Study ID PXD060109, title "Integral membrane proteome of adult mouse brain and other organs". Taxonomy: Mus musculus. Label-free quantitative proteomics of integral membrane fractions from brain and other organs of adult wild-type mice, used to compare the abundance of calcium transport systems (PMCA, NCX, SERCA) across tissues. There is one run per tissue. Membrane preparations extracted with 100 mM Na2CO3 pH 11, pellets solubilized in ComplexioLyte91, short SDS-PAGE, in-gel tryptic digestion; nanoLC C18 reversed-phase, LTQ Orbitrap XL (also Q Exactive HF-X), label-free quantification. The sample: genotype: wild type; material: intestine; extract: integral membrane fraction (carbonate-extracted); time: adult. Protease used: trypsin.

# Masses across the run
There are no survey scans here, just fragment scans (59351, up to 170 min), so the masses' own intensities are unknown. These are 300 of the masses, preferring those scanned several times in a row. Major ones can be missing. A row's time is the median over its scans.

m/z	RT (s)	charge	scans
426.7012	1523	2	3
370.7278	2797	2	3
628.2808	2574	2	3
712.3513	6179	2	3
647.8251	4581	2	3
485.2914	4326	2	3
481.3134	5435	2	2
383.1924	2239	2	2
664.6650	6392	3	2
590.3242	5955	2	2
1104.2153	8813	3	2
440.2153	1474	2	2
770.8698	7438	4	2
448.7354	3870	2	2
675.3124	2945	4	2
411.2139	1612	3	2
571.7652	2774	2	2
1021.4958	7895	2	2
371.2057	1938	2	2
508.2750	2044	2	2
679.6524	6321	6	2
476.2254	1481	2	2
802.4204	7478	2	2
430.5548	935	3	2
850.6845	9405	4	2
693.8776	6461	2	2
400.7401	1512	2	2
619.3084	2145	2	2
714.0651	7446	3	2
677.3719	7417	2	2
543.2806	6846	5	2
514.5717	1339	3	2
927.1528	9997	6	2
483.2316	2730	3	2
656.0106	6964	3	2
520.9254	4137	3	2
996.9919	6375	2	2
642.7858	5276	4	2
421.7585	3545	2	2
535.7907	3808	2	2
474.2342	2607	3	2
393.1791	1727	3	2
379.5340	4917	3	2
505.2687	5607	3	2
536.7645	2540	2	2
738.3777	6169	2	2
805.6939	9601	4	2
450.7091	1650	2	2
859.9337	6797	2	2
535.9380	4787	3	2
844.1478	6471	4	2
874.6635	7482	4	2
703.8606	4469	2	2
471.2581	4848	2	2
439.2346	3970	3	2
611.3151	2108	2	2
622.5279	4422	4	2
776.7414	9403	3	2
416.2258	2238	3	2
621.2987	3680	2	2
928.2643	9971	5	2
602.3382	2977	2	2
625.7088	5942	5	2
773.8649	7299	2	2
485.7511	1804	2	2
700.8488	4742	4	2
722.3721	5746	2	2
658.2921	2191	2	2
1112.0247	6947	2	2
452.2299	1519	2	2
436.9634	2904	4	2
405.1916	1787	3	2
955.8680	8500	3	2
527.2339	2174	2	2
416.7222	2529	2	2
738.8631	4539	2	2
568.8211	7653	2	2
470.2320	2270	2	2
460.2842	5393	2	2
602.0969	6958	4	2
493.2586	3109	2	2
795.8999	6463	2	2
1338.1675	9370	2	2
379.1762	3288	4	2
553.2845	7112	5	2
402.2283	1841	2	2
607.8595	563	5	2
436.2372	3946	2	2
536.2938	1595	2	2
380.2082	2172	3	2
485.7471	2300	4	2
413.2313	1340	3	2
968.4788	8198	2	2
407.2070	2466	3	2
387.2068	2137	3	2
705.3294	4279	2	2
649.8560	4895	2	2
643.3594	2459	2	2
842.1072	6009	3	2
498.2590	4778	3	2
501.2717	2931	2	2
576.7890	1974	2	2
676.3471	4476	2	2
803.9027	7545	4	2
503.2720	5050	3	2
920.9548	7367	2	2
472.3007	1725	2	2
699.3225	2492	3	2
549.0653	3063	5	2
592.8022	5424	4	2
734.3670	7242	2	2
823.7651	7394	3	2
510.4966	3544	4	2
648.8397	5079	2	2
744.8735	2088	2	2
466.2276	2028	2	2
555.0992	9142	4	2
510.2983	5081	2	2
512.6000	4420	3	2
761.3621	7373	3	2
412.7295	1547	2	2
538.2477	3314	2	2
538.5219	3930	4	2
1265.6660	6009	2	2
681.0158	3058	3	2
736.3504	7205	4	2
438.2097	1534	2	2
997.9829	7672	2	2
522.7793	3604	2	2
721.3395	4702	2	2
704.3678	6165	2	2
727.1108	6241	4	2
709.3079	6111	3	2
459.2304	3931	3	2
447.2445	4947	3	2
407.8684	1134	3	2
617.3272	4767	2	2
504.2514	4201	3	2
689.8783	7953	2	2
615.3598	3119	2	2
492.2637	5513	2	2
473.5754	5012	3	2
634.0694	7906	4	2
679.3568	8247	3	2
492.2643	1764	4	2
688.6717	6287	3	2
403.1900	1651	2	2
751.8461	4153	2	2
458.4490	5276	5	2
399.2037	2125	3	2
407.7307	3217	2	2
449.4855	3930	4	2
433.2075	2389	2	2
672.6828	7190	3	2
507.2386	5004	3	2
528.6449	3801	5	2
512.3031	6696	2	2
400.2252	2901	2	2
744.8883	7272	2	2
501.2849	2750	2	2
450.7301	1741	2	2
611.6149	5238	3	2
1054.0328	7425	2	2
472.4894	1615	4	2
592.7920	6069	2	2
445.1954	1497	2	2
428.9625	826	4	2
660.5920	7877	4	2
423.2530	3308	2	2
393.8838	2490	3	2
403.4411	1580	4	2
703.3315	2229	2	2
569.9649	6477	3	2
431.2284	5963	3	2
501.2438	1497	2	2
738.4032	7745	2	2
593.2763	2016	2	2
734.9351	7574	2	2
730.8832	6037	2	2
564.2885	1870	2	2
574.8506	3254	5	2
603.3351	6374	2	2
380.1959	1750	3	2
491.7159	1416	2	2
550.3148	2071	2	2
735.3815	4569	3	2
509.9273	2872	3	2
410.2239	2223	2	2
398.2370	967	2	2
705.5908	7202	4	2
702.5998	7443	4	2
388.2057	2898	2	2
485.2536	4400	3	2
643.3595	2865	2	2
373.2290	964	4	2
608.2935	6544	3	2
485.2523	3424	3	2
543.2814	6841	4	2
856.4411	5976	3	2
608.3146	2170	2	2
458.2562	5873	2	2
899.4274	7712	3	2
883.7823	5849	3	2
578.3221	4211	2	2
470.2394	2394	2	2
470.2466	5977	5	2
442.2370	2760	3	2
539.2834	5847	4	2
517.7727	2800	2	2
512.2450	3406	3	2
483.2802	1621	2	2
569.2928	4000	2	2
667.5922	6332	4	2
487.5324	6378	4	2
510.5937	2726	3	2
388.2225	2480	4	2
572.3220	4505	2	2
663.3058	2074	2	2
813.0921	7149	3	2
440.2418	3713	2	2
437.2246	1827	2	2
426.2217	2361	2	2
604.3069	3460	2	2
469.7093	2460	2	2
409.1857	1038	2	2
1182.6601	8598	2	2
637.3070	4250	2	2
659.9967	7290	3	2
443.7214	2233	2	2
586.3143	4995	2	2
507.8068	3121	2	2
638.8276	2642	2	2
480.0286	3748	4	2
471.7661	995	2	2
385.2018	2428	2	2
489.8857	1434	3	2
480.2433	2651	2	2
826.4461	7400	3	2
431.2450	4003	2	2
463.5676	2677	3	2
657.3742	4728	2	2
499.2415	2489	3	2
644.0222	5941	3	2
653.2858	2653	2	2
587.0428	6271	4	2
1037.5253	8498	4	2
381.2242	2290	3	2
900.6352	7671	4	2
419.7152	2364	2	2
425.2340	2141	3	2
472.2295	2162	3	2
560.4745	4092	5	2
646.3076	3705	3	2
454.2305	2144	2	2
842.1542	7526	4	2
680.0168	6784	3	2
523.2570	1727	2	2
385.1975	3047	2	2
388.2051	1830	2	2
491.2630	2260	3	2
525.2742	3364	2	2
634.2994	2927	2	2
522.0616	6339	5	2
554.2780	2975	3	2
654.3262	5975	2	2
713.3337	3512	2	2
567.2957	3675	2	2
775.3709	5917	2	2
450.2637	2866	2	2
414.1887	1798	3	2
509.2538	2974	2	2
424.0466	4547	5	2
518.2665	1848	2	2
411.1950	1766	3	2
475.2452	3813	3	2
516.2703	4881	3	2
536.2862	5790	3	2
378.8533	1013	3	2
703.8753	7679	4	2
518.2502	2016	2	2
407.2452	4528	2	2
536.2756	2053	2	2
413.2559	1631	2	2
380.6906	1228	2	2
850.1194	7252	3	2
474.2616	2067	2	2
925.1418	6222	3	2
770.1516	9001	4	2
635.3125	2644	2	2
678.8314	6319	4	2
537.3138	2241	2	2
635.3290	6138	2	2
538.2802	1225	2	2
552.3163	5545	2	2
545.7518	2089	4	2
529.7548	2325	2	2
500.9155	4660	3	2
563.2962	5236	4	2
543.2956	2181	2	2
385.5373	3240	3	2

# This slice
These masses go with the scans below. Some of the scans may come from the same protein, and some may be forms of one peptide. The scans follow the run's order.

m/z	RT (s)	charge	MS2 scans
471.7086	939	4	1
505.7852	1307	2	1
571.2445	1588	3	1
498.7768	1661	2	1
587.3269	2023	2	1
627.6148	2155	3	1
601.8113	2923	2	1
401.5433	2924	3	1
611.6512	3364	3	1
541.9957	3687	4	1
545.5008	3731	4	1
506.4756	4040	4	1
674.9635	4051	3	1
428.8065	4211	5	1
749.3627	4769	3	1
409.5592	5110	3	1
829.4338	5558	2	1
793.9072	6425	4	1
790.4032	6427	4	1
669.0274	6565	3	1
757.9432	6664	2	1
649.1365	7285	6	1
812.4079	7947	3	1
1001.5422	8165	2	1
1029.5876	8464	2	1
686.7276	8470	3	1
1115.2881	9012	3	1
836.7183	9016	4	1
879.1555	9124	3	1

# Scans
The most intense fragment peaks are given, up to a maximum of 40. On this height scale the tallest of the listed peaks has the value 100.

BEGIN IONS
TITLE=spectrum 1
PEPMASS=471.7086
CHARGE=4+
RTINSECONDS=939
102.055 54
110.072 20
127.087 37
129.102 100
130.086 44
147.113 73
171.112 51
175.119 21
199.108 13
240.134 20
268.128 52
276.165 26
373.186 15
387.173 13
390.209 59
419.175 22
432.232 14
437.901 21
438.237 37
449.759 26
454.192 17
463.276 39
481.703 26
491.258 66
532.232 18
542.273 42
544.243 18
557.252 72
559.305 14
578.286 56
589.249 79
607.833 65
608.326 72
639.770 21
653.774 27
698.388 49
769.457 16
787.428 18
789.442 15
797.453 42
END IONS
Peaks accounted for:
y1 +R 175.12
y2 +T 276.17
y3 +N 390.21
y4 +T 491.26
y5 +S 578.29
b4 544.24
b7 2+ +M[Oxidation]RD 481.70
b8 2+ +T 532.23
b9 2+ +N 589.25
b10 2+ +E 653.77
y3-NH3 373.19
immonium E 102.06
Hits:
- REEEM[Oxidation]RDTNESTNTR | 0.99
Protein: Transmembrane emp24 domain-containing protein 10 (Tmed10, Q9D1D4)

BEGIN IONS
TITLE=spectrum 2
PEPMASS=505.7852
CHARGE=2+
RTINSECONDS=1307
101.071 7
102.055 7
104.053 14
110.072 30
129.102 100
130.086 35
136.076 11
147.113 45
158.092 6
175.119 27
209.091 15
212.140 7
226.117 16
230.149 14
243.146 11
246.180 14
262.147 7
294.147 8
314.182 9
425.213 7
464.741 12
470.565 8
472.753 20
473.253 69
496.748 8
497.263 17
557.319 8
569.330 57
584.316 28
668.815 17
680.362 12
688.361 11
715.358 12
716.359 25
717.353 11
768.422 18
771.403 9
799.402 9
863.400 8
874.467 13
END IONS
Peaks accounted for:
y1 +K 147.11
y2 +V 246.18
y5 +PPE 569.33
y7 +AQ 768.42
b2 +NK 243.15
b3 +A 314.18
y1-H2O 129.10
y1-NH3 130.09
y6-NH3 680.36
b2-NH3 226.12
b4-NH3 425.21
parent-NH3 2+ 497.26
immonium Q 101.07
immonium E 102.06
Hits:
- NKAQPPEVK | 0.99
Protein: Solute carrier family 2, facilitated glucose transporter member 9 (Slc2a9, Q3T9X0)

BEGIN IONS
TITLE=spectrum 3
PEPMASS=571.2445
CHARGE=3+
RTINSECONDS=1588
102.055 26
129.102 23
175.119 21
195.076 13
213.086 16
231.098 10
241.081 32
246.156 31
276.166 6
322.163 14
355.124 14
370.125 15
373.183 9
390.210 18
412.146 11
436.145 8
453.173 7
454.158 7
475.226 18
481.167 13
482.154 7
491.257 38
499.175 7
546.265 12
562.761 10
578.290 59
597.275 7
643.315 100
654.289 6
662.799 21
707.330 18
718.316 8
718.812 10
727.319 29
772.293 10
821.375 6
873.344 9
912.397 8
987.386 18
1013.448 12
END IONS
Relative to scan 1, this peptide measures about 172.09 Da lighter. Shared peaks include scan 1's y1, y2, y3, y4 and y5.
Peaks accounted for:
y1 +R 175.12
y2 +T 276.17
y3 +N 390.21
y4 +T 491.26
y5 +S 578.29
y6 +E 707.33
y7 +N 821.38
y10 2+ +RDT 597.28
y11 2+ +M 662.80
y12 2+ +E 727.32
y3-NH3 373.18
y11-NH3 2+ 654.29
y12-H2O 2+ 718.32
y12-NH3 2+ 718.81
b2-H2O 241.08
b3-H2O 370.13
b6-H2O 772.29
b7-H2O 873.34
b8-H2O 987.39
a1 102.06
a2 231.10
Hits:
- EEEMRDTNESTNTR | 0.99
Protein: Transmembrane emp24 domain-containing protein 10 (Tmed10, Q9D1D4)

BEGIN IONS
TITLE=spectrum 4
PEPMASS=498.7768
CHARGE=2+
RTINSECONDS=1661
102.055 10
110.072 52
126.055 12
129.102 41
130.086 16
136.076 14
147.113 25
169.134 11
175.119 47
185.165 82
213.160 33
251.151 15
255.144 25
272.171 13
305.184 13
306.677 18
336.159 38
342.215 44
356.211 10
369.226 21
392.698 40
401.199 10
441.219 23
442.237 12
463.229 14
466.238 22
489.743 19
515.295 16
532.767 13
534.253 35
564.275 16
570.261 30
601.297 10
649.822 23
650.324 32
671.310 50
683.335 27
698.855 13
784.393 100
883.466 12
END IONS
Peaks accounted for:
y1 +K 147.11
y3 +GT 305.18
y5 +ND 534.25
y6 +H 671.31
y6 2+ 336.16
y7 +I 784.39
y7 2+ 392.70
y8 +V 883.47
y8 2+ 442.24
b2 +LV 213.16
y1-H2O 129.10
y1-NH3 130.09
a2 185.17
int. IH 251.15
immonium H 110.07
Hits:
- LVIHNDGTK | 0.99
Protein: Volume-regulated anion channel subunit LRRC8D (Lrrc8d, Q8BGR2)

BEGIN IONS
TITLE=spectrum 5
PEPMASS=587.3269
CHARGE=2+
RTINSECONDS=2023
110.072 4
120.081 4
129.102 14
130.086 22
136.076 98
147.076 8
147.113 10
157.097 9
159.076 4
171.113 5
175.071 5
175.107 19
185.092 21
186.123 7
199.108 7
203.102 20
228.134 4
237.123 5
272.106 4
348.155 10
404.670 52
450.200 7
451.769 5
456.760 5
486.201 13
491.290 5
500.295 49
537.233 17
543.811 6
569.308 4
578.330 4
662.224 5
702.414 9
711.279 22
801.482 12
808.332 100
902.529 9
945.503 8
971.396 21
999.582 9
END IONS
Peaks accounted for:
y1 +K 147.11
y6 702.41
y7 +V 801.48
y8 +T 902.53
y8 2+ 451.77
y9 +P 999.58
y9 2+ 500.30
y10 2+ +S 543.81
b2 +SS 175.07
y1-H2O 129.10
y1-NH3 130.09
y9-H2O 2+ 491.29
a2 147.08
Hits:
- SSPTVDKAQLK | 0.99
Protein: Chloride channel CLIC-like protein 1 (Clcc1, Q99LI2)

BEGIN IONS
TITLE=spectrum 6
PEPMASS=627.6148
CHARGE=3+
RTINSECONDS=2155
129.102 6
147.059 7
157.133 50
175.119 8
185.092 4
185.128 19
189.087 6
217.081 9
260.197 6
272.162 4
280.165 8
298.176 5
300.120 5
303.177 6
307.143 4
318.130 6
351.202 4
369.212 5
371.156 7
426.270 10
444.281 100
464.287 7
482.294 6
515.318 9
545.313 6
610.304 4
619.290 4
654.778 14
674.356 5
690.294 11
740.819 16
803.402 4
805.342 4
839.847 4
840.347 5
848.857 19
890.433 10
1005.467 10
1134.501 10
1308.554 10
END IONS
Peaks accounted for:
y1 +R 175.12
y2 +Q 303.18
y4 +NK 545.31
y5 +E 674.36
y6 +E 803.40
y7 +S 890.43
y8 +D 1005.47
y9 +E 1134.50
y10 +C[Propionamide] 1308.55
y10 2+ 654.78
y11 2+ +A 690.29
y12 2+ +T 740.82
y13 2+ +E 805.34
y14 2+ +S 848.86
b2 +AL 185.13
b3 +S 272.16
y14-H2O 2+ 839.85
y14-NH3 2+ 840.35
a2 157.13
int. SE-CO 189.09
int. SE 217.08
int. SET-H2O 300.12
int. SET 318.13
Hits:
- ALSETAC[Propionamide]EDSEENKQR | 0.90
Protein: Volume-regulated anion channel subunit LRRC8D (Lrrc8d, Q8BGR2)

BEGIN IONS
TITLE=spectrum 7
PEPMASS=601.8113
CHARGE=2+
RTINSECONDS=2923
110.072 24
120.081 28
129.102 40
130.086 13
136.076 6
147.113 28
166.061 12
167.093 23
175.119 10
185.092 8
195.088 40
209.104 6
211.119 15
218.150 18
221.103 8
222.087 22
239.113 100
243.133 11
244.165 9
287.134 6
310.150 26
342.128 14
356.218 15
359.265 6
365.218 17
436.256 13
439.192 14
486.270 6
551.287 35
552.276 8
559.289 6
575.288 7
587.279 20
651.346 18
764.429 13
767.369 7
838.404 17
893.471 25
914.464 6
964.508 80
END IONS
Peaks accounted for:
y1 +K 147.11
y2 +A 218.15
y3 +F 365.22
y4 +A 436.26
y6 +SQ 651.35
y7 +I 764.43
y8 +E 893.47
y9 +A 964.51
y10 2+ +H 551.29
b2 +TH 239.11
b3 +A 310.15
b4 +E 439.19
b5 +I 552.28
b7 +SQ 767.37
b8 +A 838.40
y1-H2O 129.10
y1-NH3 130.09
b2-H2O 221.10
a2 211.12
int. HA 209.10
int. EI 243.13
int. SQA 287.13
immonium H 110.07
immonium F 120.08
Hits:
- THAEISQAFAK | 0.99
Protein: Solute carrier family 2, facilitated glucose transporter member 9 (Slc2a9, Q3T9X0)

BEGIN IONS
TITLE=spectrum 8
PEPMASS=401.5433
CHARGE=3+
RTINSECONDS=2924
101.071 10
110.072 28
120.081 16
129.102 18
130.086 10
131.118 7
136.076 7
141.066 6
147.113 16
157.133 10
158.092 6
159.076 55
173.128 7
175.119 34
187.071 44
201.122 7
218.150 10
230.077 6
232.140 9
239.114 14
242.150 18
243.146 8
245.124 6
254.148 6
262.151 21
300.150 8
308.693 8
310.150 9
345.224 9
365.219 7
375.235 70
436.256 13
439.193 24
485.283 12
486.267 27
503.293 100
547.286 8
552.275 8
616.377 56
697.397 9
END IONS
The same neutral mass as scan 7, at another charge and at about the same time. Recurring here: that scan's b2, b3, b4, b5, y1, y2, y3 and y4.
Peaks accounted for:
y1 +K 147.11
y2 +A 218.15
y3 +F 365.22
y4 +A 436.26
b2 +TH 239.11
b3 +A 310.15
b4 +E 439.19
b5 +I 552.28
y1-H2O 129.10
y1-NH3 130.09
y2-NH3 201.12
y5-NH3 547.29
immonium Q 101.07
immonium H 110.07
immonium F 120.08
Hits:
- THAEISQAFAK | 0.99
Protein: Solute carrier family 2, facilitated glucose transporter member 9 (Slc2a9, Q3T9X0)

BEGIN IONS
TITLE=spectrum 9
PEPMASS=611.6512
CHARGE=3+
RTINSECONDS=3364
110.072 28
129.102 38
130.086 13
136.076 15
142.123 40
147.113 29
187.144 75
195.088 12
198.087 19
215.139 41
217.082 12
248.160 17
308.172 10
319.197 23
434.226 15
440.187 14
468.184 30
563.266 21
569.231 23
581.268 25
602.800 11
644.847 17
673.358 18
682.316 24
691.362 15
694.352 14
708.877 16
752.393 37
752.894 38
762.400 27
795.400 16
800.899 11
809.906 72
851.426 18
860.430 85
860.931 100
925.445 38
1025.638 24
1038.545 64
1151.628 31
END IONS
Peaks accounted for:
y1 +K 147.11
y2 +T 248.16
y3 +A 319.20
y4 +D 434.23
y5 +E 563.27
y6 +K 691.36
y7 +A 762.40
y9 +LY 1038.55
y10 +I 1151.63
y11 2+ +H 644.85
y12 2+ +G 673.36
y13 2+ +A 708.88
y14 2+ +S 752.39
y15 2+ +D 809.91
y16 2+ +T 860.43
b2 +IT 215.14
b7 682.32
b8 +I 795.40
y1-H2O 129.10
y1-NH3 130.09
y15-H2O 2+ 800.90
y16-H2O 2+ 851.43
a2 187.14
int. GH 195.09
int. TD 217.08
int. GHI 308.17
immonium H 110.07
immonium Y 136.08
y14 2+ isotope 752.89
y16 2+ isotope 860.93
Hits:
- ITDSAGHILYAKEDATK | 0.99
Protein: Transmembrane emp24 domain-containing protein 10 (Tmed10, Q9D1D4)

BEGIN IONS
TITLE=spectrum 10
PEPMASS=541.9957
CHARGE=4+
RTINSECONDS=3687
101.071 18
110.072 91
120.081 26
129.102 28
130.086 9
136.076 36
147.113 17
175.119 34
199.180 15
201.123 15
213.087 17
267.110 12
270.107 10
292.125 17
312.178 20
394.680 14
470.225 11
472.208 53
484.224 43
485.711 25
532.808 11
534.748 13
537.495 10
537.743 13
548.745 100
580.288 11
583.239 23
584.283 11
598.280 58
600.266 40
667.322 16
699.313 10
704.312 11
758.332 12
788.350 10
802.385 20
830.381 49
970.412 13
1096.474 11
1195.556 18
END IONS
Peaks accounted for:
y1 +R 175.12
y2 +H 312.18
y3 +C[Carbamidomethyl] 472.21
y4 +Q 600.27
y6 +GT 758.33
y8 +PD 970.41
y8 2+ 485.71
b4 580.29
b5 +S 667.32
b6 +Y 830.38
b7 2+ +H 484.22
b8 +E 1096.47
b8 2+ 548.75
b9 +V 1195.56
b9 2+ 598.28
b11 2+ +PD 704.31
y4-NH3 583.24
y4-NH3 2+ 292.13
a6 802.39
parent-H2O 4+ 537.50
parent-NH3 4+ 537.74
int. PD 213.09
int. HE 267.11
int. PDG 270.11
immonium Q 101.07
immonium H 110.07
immonium F 120.08
immonium Y 136.08
Hits:
- RFFESYHEVPDGTQC[Carbamidomethyl]HR | 0.99
Protein: NADH dehydrogenase [ubiquinone] 1 alpha subcomplex subunit 11 (Ndufa11, Q9D8B4)

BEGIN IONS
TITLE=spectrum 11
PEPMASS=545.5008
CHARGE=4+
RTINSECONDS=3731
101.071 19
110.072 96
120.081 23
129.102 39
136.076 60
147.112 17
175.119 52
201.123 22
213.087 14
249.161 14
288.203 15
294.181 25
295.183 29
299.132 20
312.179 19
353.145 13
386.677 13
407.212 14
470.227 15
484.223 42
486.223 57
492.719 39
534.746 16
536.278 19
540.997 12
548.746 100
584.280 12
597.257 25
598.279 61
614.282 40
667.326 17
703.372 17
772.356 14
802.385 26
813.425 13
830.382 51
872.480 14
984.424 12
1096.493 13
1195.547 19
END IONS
Against scan 10, this peptide measures about 14.02 Da heavier. The peaks in common include that scan's b6, b7 2+, b8, b8 2+, b9, b9 2+, y1 and y2. Moved by the same mass, divided by the ion's charge: scan 10's y3 to 486.22, y4 to 614.28, y6 to 772.36, y8 to 984.42, y8 2+ to 492.72.
Peaks accounted for:
y1 +R 175.12
y2 +H 312.18
y3 +C[Propionamide] 486.22
y4 +Q 614.28
y6 +GT 772.36
y6 2+ 386.68
y8 +PD 984.42
y8 2+ 492.72
b5 667.33
b6 +Y 830.38
b7 2+ +H 484.22
b8 +E 1096.49
b8 2+ 548.75
b9 +V 1195.55
b9 2+ 598.28
y4-NH3 597.26
y4-NH3 2+ 299.13
a6 802.39
parent-H2O 4+ 541.00
int. PD 213.09
immonium Q 101.07
immonium H 110.07
immonium F 120.08
immonium Y 136.08
Hits:
- RFFESYHEVPDGTQC[Propionamide]HR | 0.90
Protein: NADH dehydrogenase [ubiquinone] 1 alpha subcomplex subunit 11 (Ndufa11, Q9D8B4)

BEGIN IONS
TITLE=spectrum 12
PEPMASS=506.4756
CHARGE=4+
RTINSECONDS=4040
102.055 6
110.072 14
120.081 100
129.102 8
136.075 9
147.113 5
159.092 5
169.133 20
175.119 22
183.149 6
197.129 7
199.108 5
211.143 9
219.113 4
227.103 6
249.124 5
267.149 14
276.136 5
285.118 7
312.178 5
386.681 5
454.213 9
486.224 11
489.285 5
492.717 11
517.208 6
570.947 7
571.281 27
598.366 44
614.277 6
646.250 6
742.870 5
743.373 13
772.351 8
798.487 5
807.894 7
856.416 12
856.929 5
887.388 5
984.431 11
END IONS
Peaks accounted for:
y1 +R 175.12
y2 +H 312.18
y3 +C[Propionamide] 486.22
y4 +Q 614.28
y6 +GT 772.35
y6 2+ 386.68
y8 +PD 984.43
y8 2+ 492.72
a2 267.15
int. VP-CO 169.13
int. VP 197.13
int. ESYH 517.21
immonium E 102.06
immonium H 110.07
immonium F 120.08
immonium Y 136.08
Hits:
- FFESYHEVPDGTQC[Propionamide]HR | 0.40
Protein: NADH dehydrogenase [ubiquinone] 1 alpha subcomplex subunit 11 (Ndufa11, Q9D8B4), if the peptide is right

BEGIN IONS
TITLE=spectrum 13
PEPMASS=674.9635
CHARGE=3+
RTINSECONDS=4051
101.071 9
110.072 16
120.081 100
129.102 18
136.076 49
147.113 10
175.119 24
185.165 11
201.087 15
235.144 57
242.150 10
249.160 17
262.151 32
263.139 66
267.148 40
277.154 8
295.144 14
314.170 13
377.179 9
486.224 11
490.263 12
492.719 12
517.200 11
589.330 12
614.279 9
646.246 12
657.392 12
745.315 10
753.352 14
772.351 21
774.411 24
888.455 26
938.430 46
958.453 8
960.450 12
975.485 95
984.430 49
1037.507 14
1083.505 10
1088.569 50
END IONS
Peaks accounted for:
y1 +R 175.12
y3 +C[Propionamide]H 486.22
y4 +Q 614.28
y6 +GT 772.35
y8 +PD 984.43
y8 2+ 492.72
y9 +V 1083.51
b2 +FF 295.14
a2 267.15
int. ESYH 517.20
immonium Q 101.07
immonium H 110.07
immonium F 120.08
immonium Y 136.08
Hits:
- FFESYHEVPDGTQC[Propionamide]HR | 0.40
Protein: NADH dehydrogenase [ubiquinone] 1 alpha subcomplex subunit 11 (Ndufa11, Q9D8B4), if the peptide is right

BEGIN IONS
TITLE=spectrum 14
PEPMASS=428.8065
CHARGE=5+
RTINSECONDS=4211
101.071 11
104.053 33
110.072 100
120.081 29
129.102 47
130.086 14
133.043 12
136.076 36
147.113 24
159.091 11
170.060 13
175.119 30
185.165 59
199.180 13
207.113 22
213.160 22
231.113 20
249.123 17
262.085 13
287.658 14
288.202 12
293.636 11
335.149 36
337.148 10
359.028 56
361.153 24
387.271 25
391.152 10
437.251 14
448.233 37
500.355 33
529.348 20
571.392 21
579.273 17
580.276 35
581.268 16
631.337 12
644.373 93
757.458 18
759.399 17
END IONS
Peaks accounted for:
y1 +K 147.11
b4 437.25
b5 2+ +H 287.66
y1-H2O 129.10
y1-NH3 130.09
immonium M 104.05
immonium H 110.07
immonium F 120.08
immonium C(cam) 133.04
immonium Y 136.08
Hits:
- HTVVHLAC[Carbamidomethyl]MC[Carbamidomethyl]HSFHYIK | 0.60
Protein: Very-long-chain enoyl-CoA reductase (Tecr, Q9CY27), if the peptide is right
Likely co-fragmented peptide: NM[Oxidation]VPQQALVIR [z=3] - y1 175.12, b2 262.09, y2 288.20, b3 361.15, y3 387.27, y4 500.36, y5 571.39

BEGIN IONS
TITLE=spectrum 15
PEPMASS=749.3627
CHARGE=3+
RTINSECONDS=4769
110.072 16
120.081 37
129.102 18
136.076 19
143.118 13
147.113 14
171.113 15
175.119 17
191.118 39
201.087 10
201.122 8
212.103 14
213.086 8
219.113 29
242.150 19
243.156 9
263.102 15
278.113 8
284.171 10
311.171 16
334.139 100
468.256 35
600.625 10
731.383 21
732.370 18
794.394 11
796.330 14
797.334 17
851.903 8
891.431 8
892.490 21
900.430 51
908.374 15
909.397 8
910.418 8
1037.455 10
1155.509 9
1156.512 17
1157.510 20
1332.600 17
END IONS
Peaks accounted for:
y1 +K 147.11
y2 +H 284.17
y4 +PS 468.26
y8 892.49
y14 2+ 794.39
y15 2+ +D 851.90
y16 2+ +P 900.43
b2 +AF 219.11
b3 +D 334.14
y1-H2O 129.10
y16-H2O 2+ 891.43
a2 191.12
int. EA 201.09
int. PD 213.09
int. FD 263.10
immonium H 110.07
immonium F 120.08
Hits:
- AFDLPDTEAQEHPEVVPSHK | 0.90
Protein: Chloride channel CLIC-like protein 1 (Clcc1, Q99LI2)

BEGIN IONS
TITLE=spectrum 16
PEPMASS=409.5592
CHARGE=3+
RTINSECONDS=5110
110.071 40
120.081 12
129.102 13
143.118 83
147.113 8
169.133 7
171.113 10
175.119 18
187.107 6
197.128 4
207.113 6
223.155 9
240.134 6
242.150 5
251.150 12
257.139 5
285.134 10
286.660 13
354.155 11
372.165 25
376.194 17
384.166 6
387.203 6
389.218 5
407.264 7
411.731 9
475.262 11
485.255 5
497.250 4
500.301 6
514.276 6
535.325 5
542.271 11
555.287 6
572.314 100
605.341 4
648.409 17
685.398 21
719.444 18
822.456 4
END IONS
Peaks accounted for:
y1 +R 175.12
y3 +NS 376.19
y4 +V 475.26
y5 +P 572.31
y5 2+ 286.66
y6 +L 685.40
y7 +H 822.46
y7 2+ 411.73
b2 +GI 171.11
b5 +SFH 542.27
y5-NH3 555.29
b3-H2O 240.13
b4-H2O 387.20
a2 143.12
a5 514.28
int. PV-CO 169.13
int. PV 197.13
int. HL-CO 223.16
int. HL 251.15
int. FH-CO 257.14
int. FH 285.13
int. SFH-H2O 354.16
int. SFH 372.17
immonium H 110.07
immonium F 120.08
Hits:
- GISFHLPVNSR | 0.99
Protein: Transmembrane emp24 domain-containing protein 10 (Tmed10, Q9D1D4)

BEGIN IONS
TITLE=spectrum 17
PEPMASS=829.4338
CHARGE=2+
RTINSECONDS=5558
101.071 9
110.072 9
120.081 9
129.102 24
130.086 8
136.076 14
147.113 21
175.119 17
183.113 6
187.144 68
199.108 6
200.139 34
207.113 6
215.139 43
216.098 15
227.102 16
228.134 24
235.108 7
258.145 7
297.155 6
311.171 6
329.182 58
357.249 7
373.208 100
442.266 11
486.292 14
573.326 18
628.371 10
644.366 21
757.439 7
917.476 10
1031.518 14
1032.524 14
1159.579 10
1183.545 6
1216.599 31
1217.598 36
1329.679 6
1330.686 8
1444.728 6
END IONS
Peaks accounted for:
y1 +K 147.11
y3 +PE 373.21
y4 +L 486.29
y5 +S 573.33
y6 +A 644.37
y7 +I 757.44
y8 +C[Carbamidomethyl] 917.48
y9 +N 1031.52
y10 +Q 1159.58
y11 +G 1216.60
y12 +L 1329.68
b2 +TL 215.14
b3 +N 329.18
b4 +L 442.27
y1-H2O 129.10
y1-NH3 130.09
y2-H2O 258.15
b3-H2O 311.17
a2 187.14
int. PE-CO 199.11
int. LN-CO 200.14
int. PE 227.10
int. LN 228.13
immonium Q 101.07
y9 isotope 1032.52
y11 isotope 1217.60
y12 isotope 1330.69
Hits:
- TLNLGQNC[Carbamidomethyl]IASLPEK | 0.99
Protein: Volume-regulated anion channel subunit LRRC8D (Lrrc8d, Q8BGR2)

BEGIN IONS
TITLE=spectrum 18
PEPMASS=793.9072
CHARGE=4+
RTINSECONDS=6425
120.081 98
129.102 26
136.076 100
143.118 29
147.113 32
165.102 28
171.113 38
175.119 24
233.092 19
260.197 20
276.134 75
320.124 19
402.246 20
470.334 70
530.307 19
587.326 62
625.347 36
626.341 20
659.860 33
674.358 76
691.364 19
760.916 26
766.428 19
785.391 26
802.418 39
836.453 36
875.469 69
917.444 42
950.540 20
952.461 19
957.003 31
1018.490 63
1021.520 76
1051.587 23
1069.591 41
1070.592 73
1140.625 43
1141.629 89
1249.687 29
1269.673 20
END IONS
Peaks accounted for:
y1 +R 175.12
y4 +GGL 402.25
y6 +GA 530.31
y7 +G 587.33
y8 +S 674.36
y9 +Q 802.42
y10 +D 917.44
y11 +T 1018.49
b7 952.46
b12 2+ 760.92
b15 2+ +TGA 875.47
b16 2+ +Y 957.00
b17 2+ +E 1021.52
y9-NH3 785.39
int. GL-CO 143.12
int. GL 171.11
immonium Y 136.08
Hits:
- C[Carbamidomethyl]LR[Methyl]EEIHKDLLVTGAYEITDQSGGAGGLR | 0.15
- C[Carbamidomethyl]LREE[Methyl]IHKDLLVTGAYEITDQSGGAGGLR | 0.10
- C[Carbamidomethyl]LRE[Methyl]EIHKDLLVTGAYEITDQSGGAGGLR | 0.10
Same sequence; the site is what is uncertain.
Protein: Transmembrane emp24 domain-containing protein 10 (Tmed10, Q9D1D4), if the peptide is right

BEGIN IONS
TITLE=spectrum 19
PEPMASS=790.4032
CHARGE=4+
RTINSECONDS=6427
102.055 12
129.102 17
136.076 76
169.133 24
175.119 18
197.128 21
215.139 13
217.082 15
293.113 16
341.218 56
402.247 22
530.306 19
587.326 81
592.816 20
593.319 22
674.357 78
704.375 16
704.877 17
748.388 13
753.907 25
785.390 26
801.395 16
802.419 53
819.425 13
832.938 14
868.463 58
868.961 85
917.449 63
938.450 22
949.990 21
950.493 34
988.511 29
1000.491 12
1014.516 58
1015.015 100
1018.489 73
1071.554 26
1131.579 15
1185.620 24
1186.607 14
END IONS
Peaks accounted for:
y1 +R 175.12
y4 +GGL 402.25
y6 +GA 530.31
y7 +G 587.33
y8 +S 674.36
y9 +Q 802.42
y10 +D 917.45
y11 +T 1018.49
y12 +I 1131.58
b6 801.40
b7 +H 938.45
b11 2+ 704.38
b12 2+ +V 753.91
b14 2+ +TG 832.94
b15 2+ +A 868.46
b16 2+ +Y 949.99
b17 2+ +E 1014.52
y9-NH3 785.39
y11-H2O 1000.49
int. IT-H2O 197.13
int. IT 215.14
int. TD 217.08
int. YE 293.11
immonium E 102.06
immonium Y 136.08
b11 2+ isotope 704.88
b15 2+ isotope 868.96
b16 2+ isotope 950.49
b17 2+ isotope 1015.02
Hits:
- C[Carbamidomethyl]LREEIHKDLLVTGAYEITDQSGGAGGLR | 0.99
Protein: Transmembrane emp24 domain-containing protein 10 (Tmed10, Q9D1D4)

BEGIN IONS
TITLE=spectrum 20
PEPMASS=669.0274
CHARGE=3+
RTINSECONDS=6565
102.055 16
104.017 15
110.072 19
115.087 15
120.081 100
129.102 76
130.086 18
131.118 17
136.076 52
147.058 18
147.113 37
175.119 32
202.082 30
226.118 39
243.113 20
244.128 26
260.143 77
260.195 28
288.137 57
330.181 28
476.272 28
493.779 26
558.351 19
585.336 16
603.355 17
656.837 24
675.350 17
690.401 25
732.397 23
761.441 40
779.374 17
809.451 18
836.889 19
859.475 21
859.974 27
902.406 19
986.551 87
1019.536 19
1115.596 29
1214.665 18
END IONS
Peaks accounted for:
y1 +K 147.11
y2 +I 260.20
y4 +SE 476.27
y6 +TI 690.40
y7 +A 761.44
y9 +PQ 986.55
y9 2+ 493.78
y10 +E 1115.60
y11 +V 1214.67
y15 2+ 859.48
b2 +LC[Propionamide] 288.14
b8 1019.54
y1-H2O 129.10
y1-NH3 130.09
a2 260.14
int. PQ 226.12
int. DK 244.13
immonium E 102.06
immonium F 120.08
y15 2+ isotope 859.97
Hits:
- LC[Propionamide]FLDKVEPQATISEIK | 0.75
Protein: Very-long-chain enoyl-CoA reductase (Tecr, Q9CY27), if the peptide is right

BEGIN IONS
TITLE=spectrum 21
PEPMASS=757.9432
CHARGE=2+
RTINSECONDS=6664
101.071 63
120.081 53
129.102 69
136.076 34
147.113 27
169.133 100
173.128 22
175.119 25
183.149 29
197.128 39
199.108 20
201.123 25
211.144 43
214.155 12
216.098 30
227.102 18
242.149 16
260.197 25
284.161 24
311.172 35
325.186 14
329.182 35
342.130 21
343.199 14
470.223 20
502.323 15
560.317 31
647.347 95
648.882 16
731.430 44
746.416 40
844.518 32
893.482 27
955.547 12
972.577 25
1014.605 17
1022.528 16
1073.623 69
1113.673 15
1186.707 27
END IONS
Peaks accounted for:
y1 +K 147.11
y2 +L 260.20
y4 +LE 502.32
y6 +TQ 731.43
y7 +L 844.52
y8 +Q 972.58
y9 +T 1073.62
y10 +L 1186.71
b2 +IS 201.12
b3 +Q 329.18
y1-H2O 129.10
y8-NH3 955.55
y11-H2O 2+ 648.88
b3-H2O 311.17
a2 173.13
int. QLT-H2O 325.19
int. QLT 343.20
immonium Q 101.07
Hits:
- ISQLTQLTQLELK | 0.99
Protein: Volume-regulated anion channel subunit LRRC8D (Lrrc8d, Q8BGR2)

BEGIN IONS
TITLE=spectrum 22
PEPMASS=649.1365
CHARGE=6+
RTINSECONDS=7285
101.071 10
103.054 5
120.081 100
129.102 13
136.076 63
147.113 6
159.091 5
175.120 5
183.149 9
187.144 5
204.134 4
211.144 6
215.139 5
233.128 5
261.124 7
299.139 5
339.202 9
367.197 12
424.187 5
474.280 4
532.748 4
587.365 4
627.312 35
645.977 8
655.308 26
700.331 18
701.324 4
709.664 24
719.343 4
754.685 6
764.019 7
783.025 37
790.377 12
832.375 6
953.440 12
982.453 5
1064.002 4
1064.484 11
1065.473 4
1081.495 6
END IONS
Peaks accounted for: -
Hits: no peptide assigned

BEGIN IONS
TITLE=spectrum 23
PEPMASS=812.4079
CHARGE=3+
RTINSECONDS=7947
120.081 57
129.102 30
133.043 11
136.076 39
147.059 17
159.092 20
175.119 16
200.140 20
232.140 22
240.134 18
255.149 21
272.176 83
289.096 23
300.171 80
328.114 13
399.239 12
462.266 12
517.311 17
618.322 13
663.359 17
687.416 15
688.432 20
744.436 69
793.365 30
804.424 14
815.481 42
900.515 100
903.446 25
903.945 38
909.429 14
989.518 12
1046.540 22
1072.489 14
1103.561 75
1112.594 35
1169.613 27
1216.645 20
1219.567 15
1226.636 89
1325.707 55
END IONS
Peaks accounted for:
y1 +R 175.12
y5 517.31
y7 +GL 687.42
y8 +G 744.44
y9 +A 815.48
y10 +C[Propionamide] 989.52
y11 +G 1046.54
y12 +G 1103.56
y13 +I 1216.65
b8 909.43
b9 +Y 1072.49
b10 +F 1219.57
y4-NH3 399.24
b2-H2O 240.13
int. GGC[Propionamide] 289.10
int. PDD 328.11
immonium F 120.08
immonium Y 136.08
Hits:
- EKPDDPLNYFIGGC[Propionamide]AGGLTLGAR | 0.90
Protein: NADH dehydrogenase [ubiquinone] 1 alpha subcomplex subunit 11 (Ndufa11, Q9D8B4)

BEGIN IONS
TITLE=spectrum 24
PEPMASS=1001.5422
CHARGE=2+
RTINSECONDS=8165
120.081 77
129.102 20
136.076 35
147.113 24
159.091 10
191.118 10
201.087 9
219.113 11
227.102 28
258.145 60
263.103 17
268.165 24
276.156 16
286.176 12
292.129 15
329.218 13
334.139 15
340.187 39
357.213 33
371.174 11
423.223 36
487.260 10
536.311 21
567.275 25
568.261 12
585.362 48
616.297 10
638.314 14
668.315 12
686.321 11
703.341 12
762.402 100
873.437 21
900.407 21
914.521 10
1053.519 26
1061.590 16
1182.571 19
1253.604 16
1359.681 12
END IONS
Peaks accounted for:
y1 +K 147.11
y5 585.36
y8 +DTL 914.52
y9 +F 1061.59
b3 +SGL 258.15
b4 +V 357.21
y1-H2O 129.10
a4 329.22
int. PLE 340.19
immonium F 120.08
Hits:
- SGLVVEDQLFDTLPLEVK | 0.90
Protein: Volume-regulated anion channel subunit LRRC8D (Lrrc8d, Q8BGR2)

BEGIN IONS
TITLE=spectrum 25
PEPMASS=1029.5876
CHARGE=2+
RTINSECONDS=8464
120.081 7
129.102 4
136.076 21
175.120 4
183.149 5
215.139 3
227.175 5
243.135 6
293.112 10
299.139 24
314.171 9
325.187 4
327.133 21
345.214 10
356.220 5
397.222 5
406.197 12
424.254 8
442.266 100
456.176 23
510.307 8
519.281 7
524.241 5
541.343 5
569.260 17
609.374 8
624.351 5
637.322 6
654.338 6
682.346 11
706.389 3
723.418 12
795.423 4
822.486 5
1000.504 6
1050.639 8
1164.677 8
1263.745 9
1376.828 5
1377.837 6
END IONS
Peaks accounted for:
y3 +PTK 345.21
y4 +P 442.27
y9 1050.64
y10 +N 1164.68
y11 +V 1263.75
y12 +I 1376.83
b2 +YY 327.13
b3 +E 456.18
b4 +L 569.26
b5 +L 682.35
b6 +I 795.42
y1-H2O 129.10
y4-H2O 424.25
y7-H2O 822.49
a2 299.14
int. EL-CO 215.14
int. LL 227.18
int. EL 243.14
int. YE 293.11
int. NPI 325.19
int. ELL 356.22
int. PIW 397.22
int. YEL 406.20
int. PIWL 510.31
int. YELL 519.28
int. PIWLV 609.37
immonium Y 136.08
y12 isotope 1377.84
Hits:
- YYELLIVNPIWLVPPTK | 0.99
Protein: Chloride channel CLIC-like protein 1 (Clcc1, Q99LI2)

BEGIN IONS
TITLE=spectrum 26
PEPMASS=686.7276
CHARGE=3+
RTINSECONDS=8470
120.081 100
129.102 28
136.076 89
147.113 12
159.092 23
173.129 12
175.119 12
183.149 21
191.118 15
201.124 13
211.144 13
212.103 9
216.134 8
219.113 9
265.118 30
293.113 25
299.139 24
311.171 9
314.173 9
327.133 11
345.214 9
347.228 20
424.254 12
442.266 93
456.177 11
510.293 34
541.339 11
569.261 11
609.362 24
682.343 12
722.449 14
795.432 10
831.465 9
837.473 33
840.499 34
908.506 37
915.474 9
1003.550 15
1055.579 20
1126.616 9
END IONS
The same neutral mass as scan 25, in a different charge state and at about the same time. Recurring here: scan 25's b2, b3, b4, b5, b6, y3 and y4.
Peaks accounted for:
y1 +K 147.11
y3 +PT 345.21
y4 +P 442.27
y5 +V 541.34
y7 +WL 840.50
b2 +YY 327.13
b3 +E 456.18
b4 +L 569.26
b5 +L 682.34
b6 +I 795.43
y1-H2O 129.10
y4-H2O 424.25
a2 299.14
int. PI-CO 183.15
int. PI 211.14
int. NP 212.10
int. VNP 311.17
immonium Y 136.08
immonium W 159.09
Hits:
- YYELLIVNPIWLVPPTK | 0.99
Protein: Chloride channel CLIC-like protein 1 (Clcc1, Q99LI2)
Likely co-fragmented peptide: YESKPLLTAFADIVYSLK [z=3] - b2 293.11, y3 347.23, y4 510.29, y5 609.36, y6 722.45, b7 831.47, y7 837.47, y8 908.51, b9 1003.55, y9 1055.58, y10 1126.62

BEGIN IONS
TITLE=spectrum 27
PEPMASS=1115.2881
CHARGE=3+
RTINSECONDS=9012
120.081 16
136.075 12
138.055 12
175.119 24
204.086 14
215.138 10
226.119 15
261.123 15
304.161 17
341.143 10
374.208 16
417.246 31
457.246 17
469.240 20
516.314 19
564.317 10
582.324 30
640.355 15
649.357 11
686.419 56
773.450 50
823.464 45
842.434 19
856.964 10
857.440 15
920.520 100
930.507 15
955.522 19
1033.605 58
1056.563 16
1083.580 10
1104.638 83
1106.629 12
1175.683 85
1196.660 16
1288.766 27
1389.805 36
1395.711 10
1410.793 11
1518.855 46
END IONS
Peaks accounted for:
y1 +R 175.12
y2 +E 304.16
y3 +I 417.25
y4 +V 516.31
y6 +GL 686.42
y7 +S 773.45
y9 +IF 1033.61
y10 +A 1104.64
y11 +A 1175.68
y12 +L 1288.77
y13 +T 1389.81
y14 +E 1518.86
b8 823.46
b9 +P 920.52
b10 +Y 1083.58
b11 +I 1196.66
b12 2+ +T 649.36
b13 +L 1410.79
b17 2+ 856.96
b12-H2O 2+ 640.36
int. IT 215.14
int. PQ 226.12
int. PY 261.12
int. PQD 341.14
int. IPY 374.21
int. PQDK 469.24
int. PQDKI 582.32
immonium F 120.08
immonium Y 136.08
Hits:
- AGIPQDKIPYITLSTGGIETLAAIFSGLVIER | 0.99
Protein: Solute carrier family 2, facilitated glucose transporter member 9 (Slc2a9, Q3T9X0)

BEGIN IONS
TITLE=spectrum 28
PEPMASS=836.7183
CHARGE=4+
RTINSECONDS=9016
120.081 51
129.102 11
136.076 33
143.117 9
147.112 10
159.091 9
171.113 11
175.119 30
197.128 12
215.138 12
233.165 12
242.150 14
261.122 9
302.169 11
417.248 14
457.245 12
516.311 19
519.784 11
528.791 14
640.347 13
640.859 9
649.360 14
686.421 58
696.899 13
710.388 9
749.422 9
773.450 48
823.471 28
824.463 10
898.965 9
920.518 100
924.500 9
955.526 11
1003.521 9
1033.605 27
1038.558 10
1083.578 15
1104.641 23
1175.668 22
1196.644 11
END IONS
Same neutral mass as scan 27, at another charge and at about the same time. Recurring here: scan 27's y1, y3, y4, y6, y7, y9, y10 and y11.
Peaks accounted for:
y1 +R 175.12
y3 +IE 417.25
y4 +V 516.31
y6 +GL 686.42
y7 +S 773.45
y9 +IF 1033.61
y10 +A 1104.64
y11 +A 1175.67
b3 +AGI 242.15
b7 710.39
b8 +I 823.47
b9 +P 920.52
b10 +Y 1083.58
b11 +I 1196.64
b12 2+ +T 649.36
b14 2+ +LS 749.42
b12-H2O 2+ 640.35
b12-NH3 2+ 640.86
b13-H2O 2+ 696.90
int. GI-CO 143.12
int. GI 171.11
int. IT-H2O 197.13
int. IT 215.14
int. PY 261.12
int. TLS 302.17
immonium F 120.08
immonium Y 136.08
Hits:
- AGIPQDKIPYITLSTGGIETLAAIFSGLVIER | 0.99
Protein: Solute carrier family 2, facilitated glucose transporter member 9 (Slc2a9, Q3T9X0)

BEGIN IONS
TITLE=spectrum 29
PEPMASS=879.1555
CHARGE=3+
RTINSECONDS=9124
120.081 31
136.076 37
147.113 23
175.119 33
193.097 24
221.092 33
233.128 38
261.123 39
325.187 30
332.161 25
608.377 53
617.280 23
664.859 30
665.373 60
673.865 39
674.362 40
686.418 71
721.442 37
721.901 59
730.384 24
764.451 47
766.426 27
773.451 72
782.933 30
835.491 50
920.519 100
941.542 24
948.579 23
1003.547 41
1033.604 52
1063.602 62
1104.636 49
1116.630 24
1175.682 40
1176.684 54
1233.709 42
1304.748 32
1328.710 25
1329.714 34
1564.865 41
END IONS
Peaks accounted for:
y1 +R 175.12
y6 686.42
y7 +S 773.45
y8 +F 920.52
y9 +I 1033.60
y10 +A 1104.64
y11 +A 1175.68
b10 1003.55
b11 +I 1116.63
b13-H2O 1328.71
immonium F 120.08
immonium Y 136.08
y11 isotope 1176.68
b13-H2O isotope 1329.71
Hits:
- IPYITLSTGGIETLAAIFSGLVIER selected as M+1 | 0.90
Protein: Solute carrier family 2, facilitated glucose transporter member 9 (Slc2a9, Q3T9X0)

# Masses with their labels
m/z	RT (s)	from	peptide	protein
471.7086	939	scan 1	REEEM[Oxidation]RDTNESTNTR	Tmed10
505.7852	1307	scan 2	NKAQPPEVK	Slc2a9
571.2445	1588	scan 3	EEEMRDTNESTNTR	Tmed10
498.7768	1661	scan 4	LVIHNDGTK	Lrrc8d
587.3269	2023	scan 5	SSPTVDKAQLK	Clcc1
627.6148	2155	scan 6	ALSETAC[Propionamide]EDSEENKQR	Lrrc8d
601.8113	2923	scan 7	THAEISQAFAK	Slc2a9
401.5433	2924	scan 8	THAEISQAFAK	Slc2a9
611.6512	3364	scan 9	ITDSAGHILYAKEDATK	Tmed10
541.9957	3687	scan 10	RFFESYHEVPDGTQC[Carbamidomethyl]HR	Ndufa11
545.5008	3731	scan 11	RFFESYHEVPDGTQC[Propionamide]HR	Ndufa11
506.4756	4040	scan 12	FFESYHEVPDGTQC[Propionamide]HR (only a guess)	Ndufa11, if the peptide is right
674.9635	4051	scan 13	FFESYHEVPDGTQC[Propionamide]HR (only a guess)	Ndufa11, if the peptide is right
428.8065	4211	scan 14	HTVVHLAC[Carbamidomethyl]MC[Carbamidomethyl]HSFHYIK (uncertain)	Tecr, if the peptide is right
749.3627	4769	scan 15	AFDLPDTEAQEHPEVVPSHK	Clcc1
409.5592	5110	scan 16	GISFHLPVNSR	Tmed10
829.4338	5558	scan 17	TLNLGQNC[Carbamidomethyl]IASLPEK	Lrrc8d
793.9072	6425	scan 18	C[Carbamidomethyl]LR[Methyl]EEIHKDLLVTGAYEITDQSGGAGGLR (only a guess)	Tmed10, if the peptide is right
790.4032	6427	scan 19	C[Carbamidomethyl]LREEIHKDLLVTGAYEITDQSGGAGGLR	Tmed10
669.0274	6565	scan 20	LC[Propionamide]FLDKVEPQATISEIK (uncertain)	Tecr, if the peptide is right
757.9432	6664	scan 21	ISQLTQLTQLELK	Lrrc8d
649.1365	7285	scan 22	not assigned	-
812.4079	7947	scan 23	EKPDDPLNYFIGGC[Propionamide]AGGLTLGAR	Ndufa11
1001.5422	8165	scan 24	SGLVVEDQLFDTLPLEVK	Lrrc8d
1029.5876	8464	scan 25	YYELLIVNPIWLVPPTK	Clcc1
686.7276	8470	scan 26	YYELLIVNPIWLVPPTK	Clcc1
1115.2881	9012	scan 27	AGIPQDKIPYITLSTGGIETLAAIFSGLVIER	Slc2a9
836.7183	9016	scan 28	AGIPQDKIPYITLSTGGIETLAAIFSGLVIER	Slc2a9
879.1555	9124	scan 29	IPYITLSTGGIETLAAIFSGLVIER selected as M+1	Slc2a9

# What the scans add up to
- Scans 1, 3, 9, 16 and 19: 5 peptides of Transmembrane emp24 domain-containing protein 10 (Tmed10, Q9D1D4). These scans cover residues 31-41, 43-71, 76-92 and 171-185 of its 219 residues. Scan 18 may belong here too.
- Scans 2, 7, 8, 27, 28 and 29: 4 peptides of Solute carrier family 2, facilitated glucose transporter member 9 (Slc2a9, Q3T9X0). These scans cover residues 327-358, 487-497 and 499-507 of its 538 residues.
- Scans 4, 6, 17, 21 and 24: 5 peptides of Volume-regulated anion channel subunit LRRC8D (Lrrc8d, Q8BGR2). These scans cover residues 213-228, 617-625, 780-807 and 827-844 of its 859 residues.
- Scans 5, 15, 25 and 26: 3 peptides of Chloride channel CLIC-like protein 1 (Clcc1, Q99LI2). These scans cover residues 282-298, 439-458 and 497-507 of its 539 residues.
- Scans 10, 11 and 23: 2 peptides of NADH dehydrogenase [ubiquinone] 1 alpha subcomplex subunit 11 (Ndufa11, Q9D8B4). These scans cover residues 4-20 and 82-104 of its 141 residues. Scans 12 and 13 may belong here too.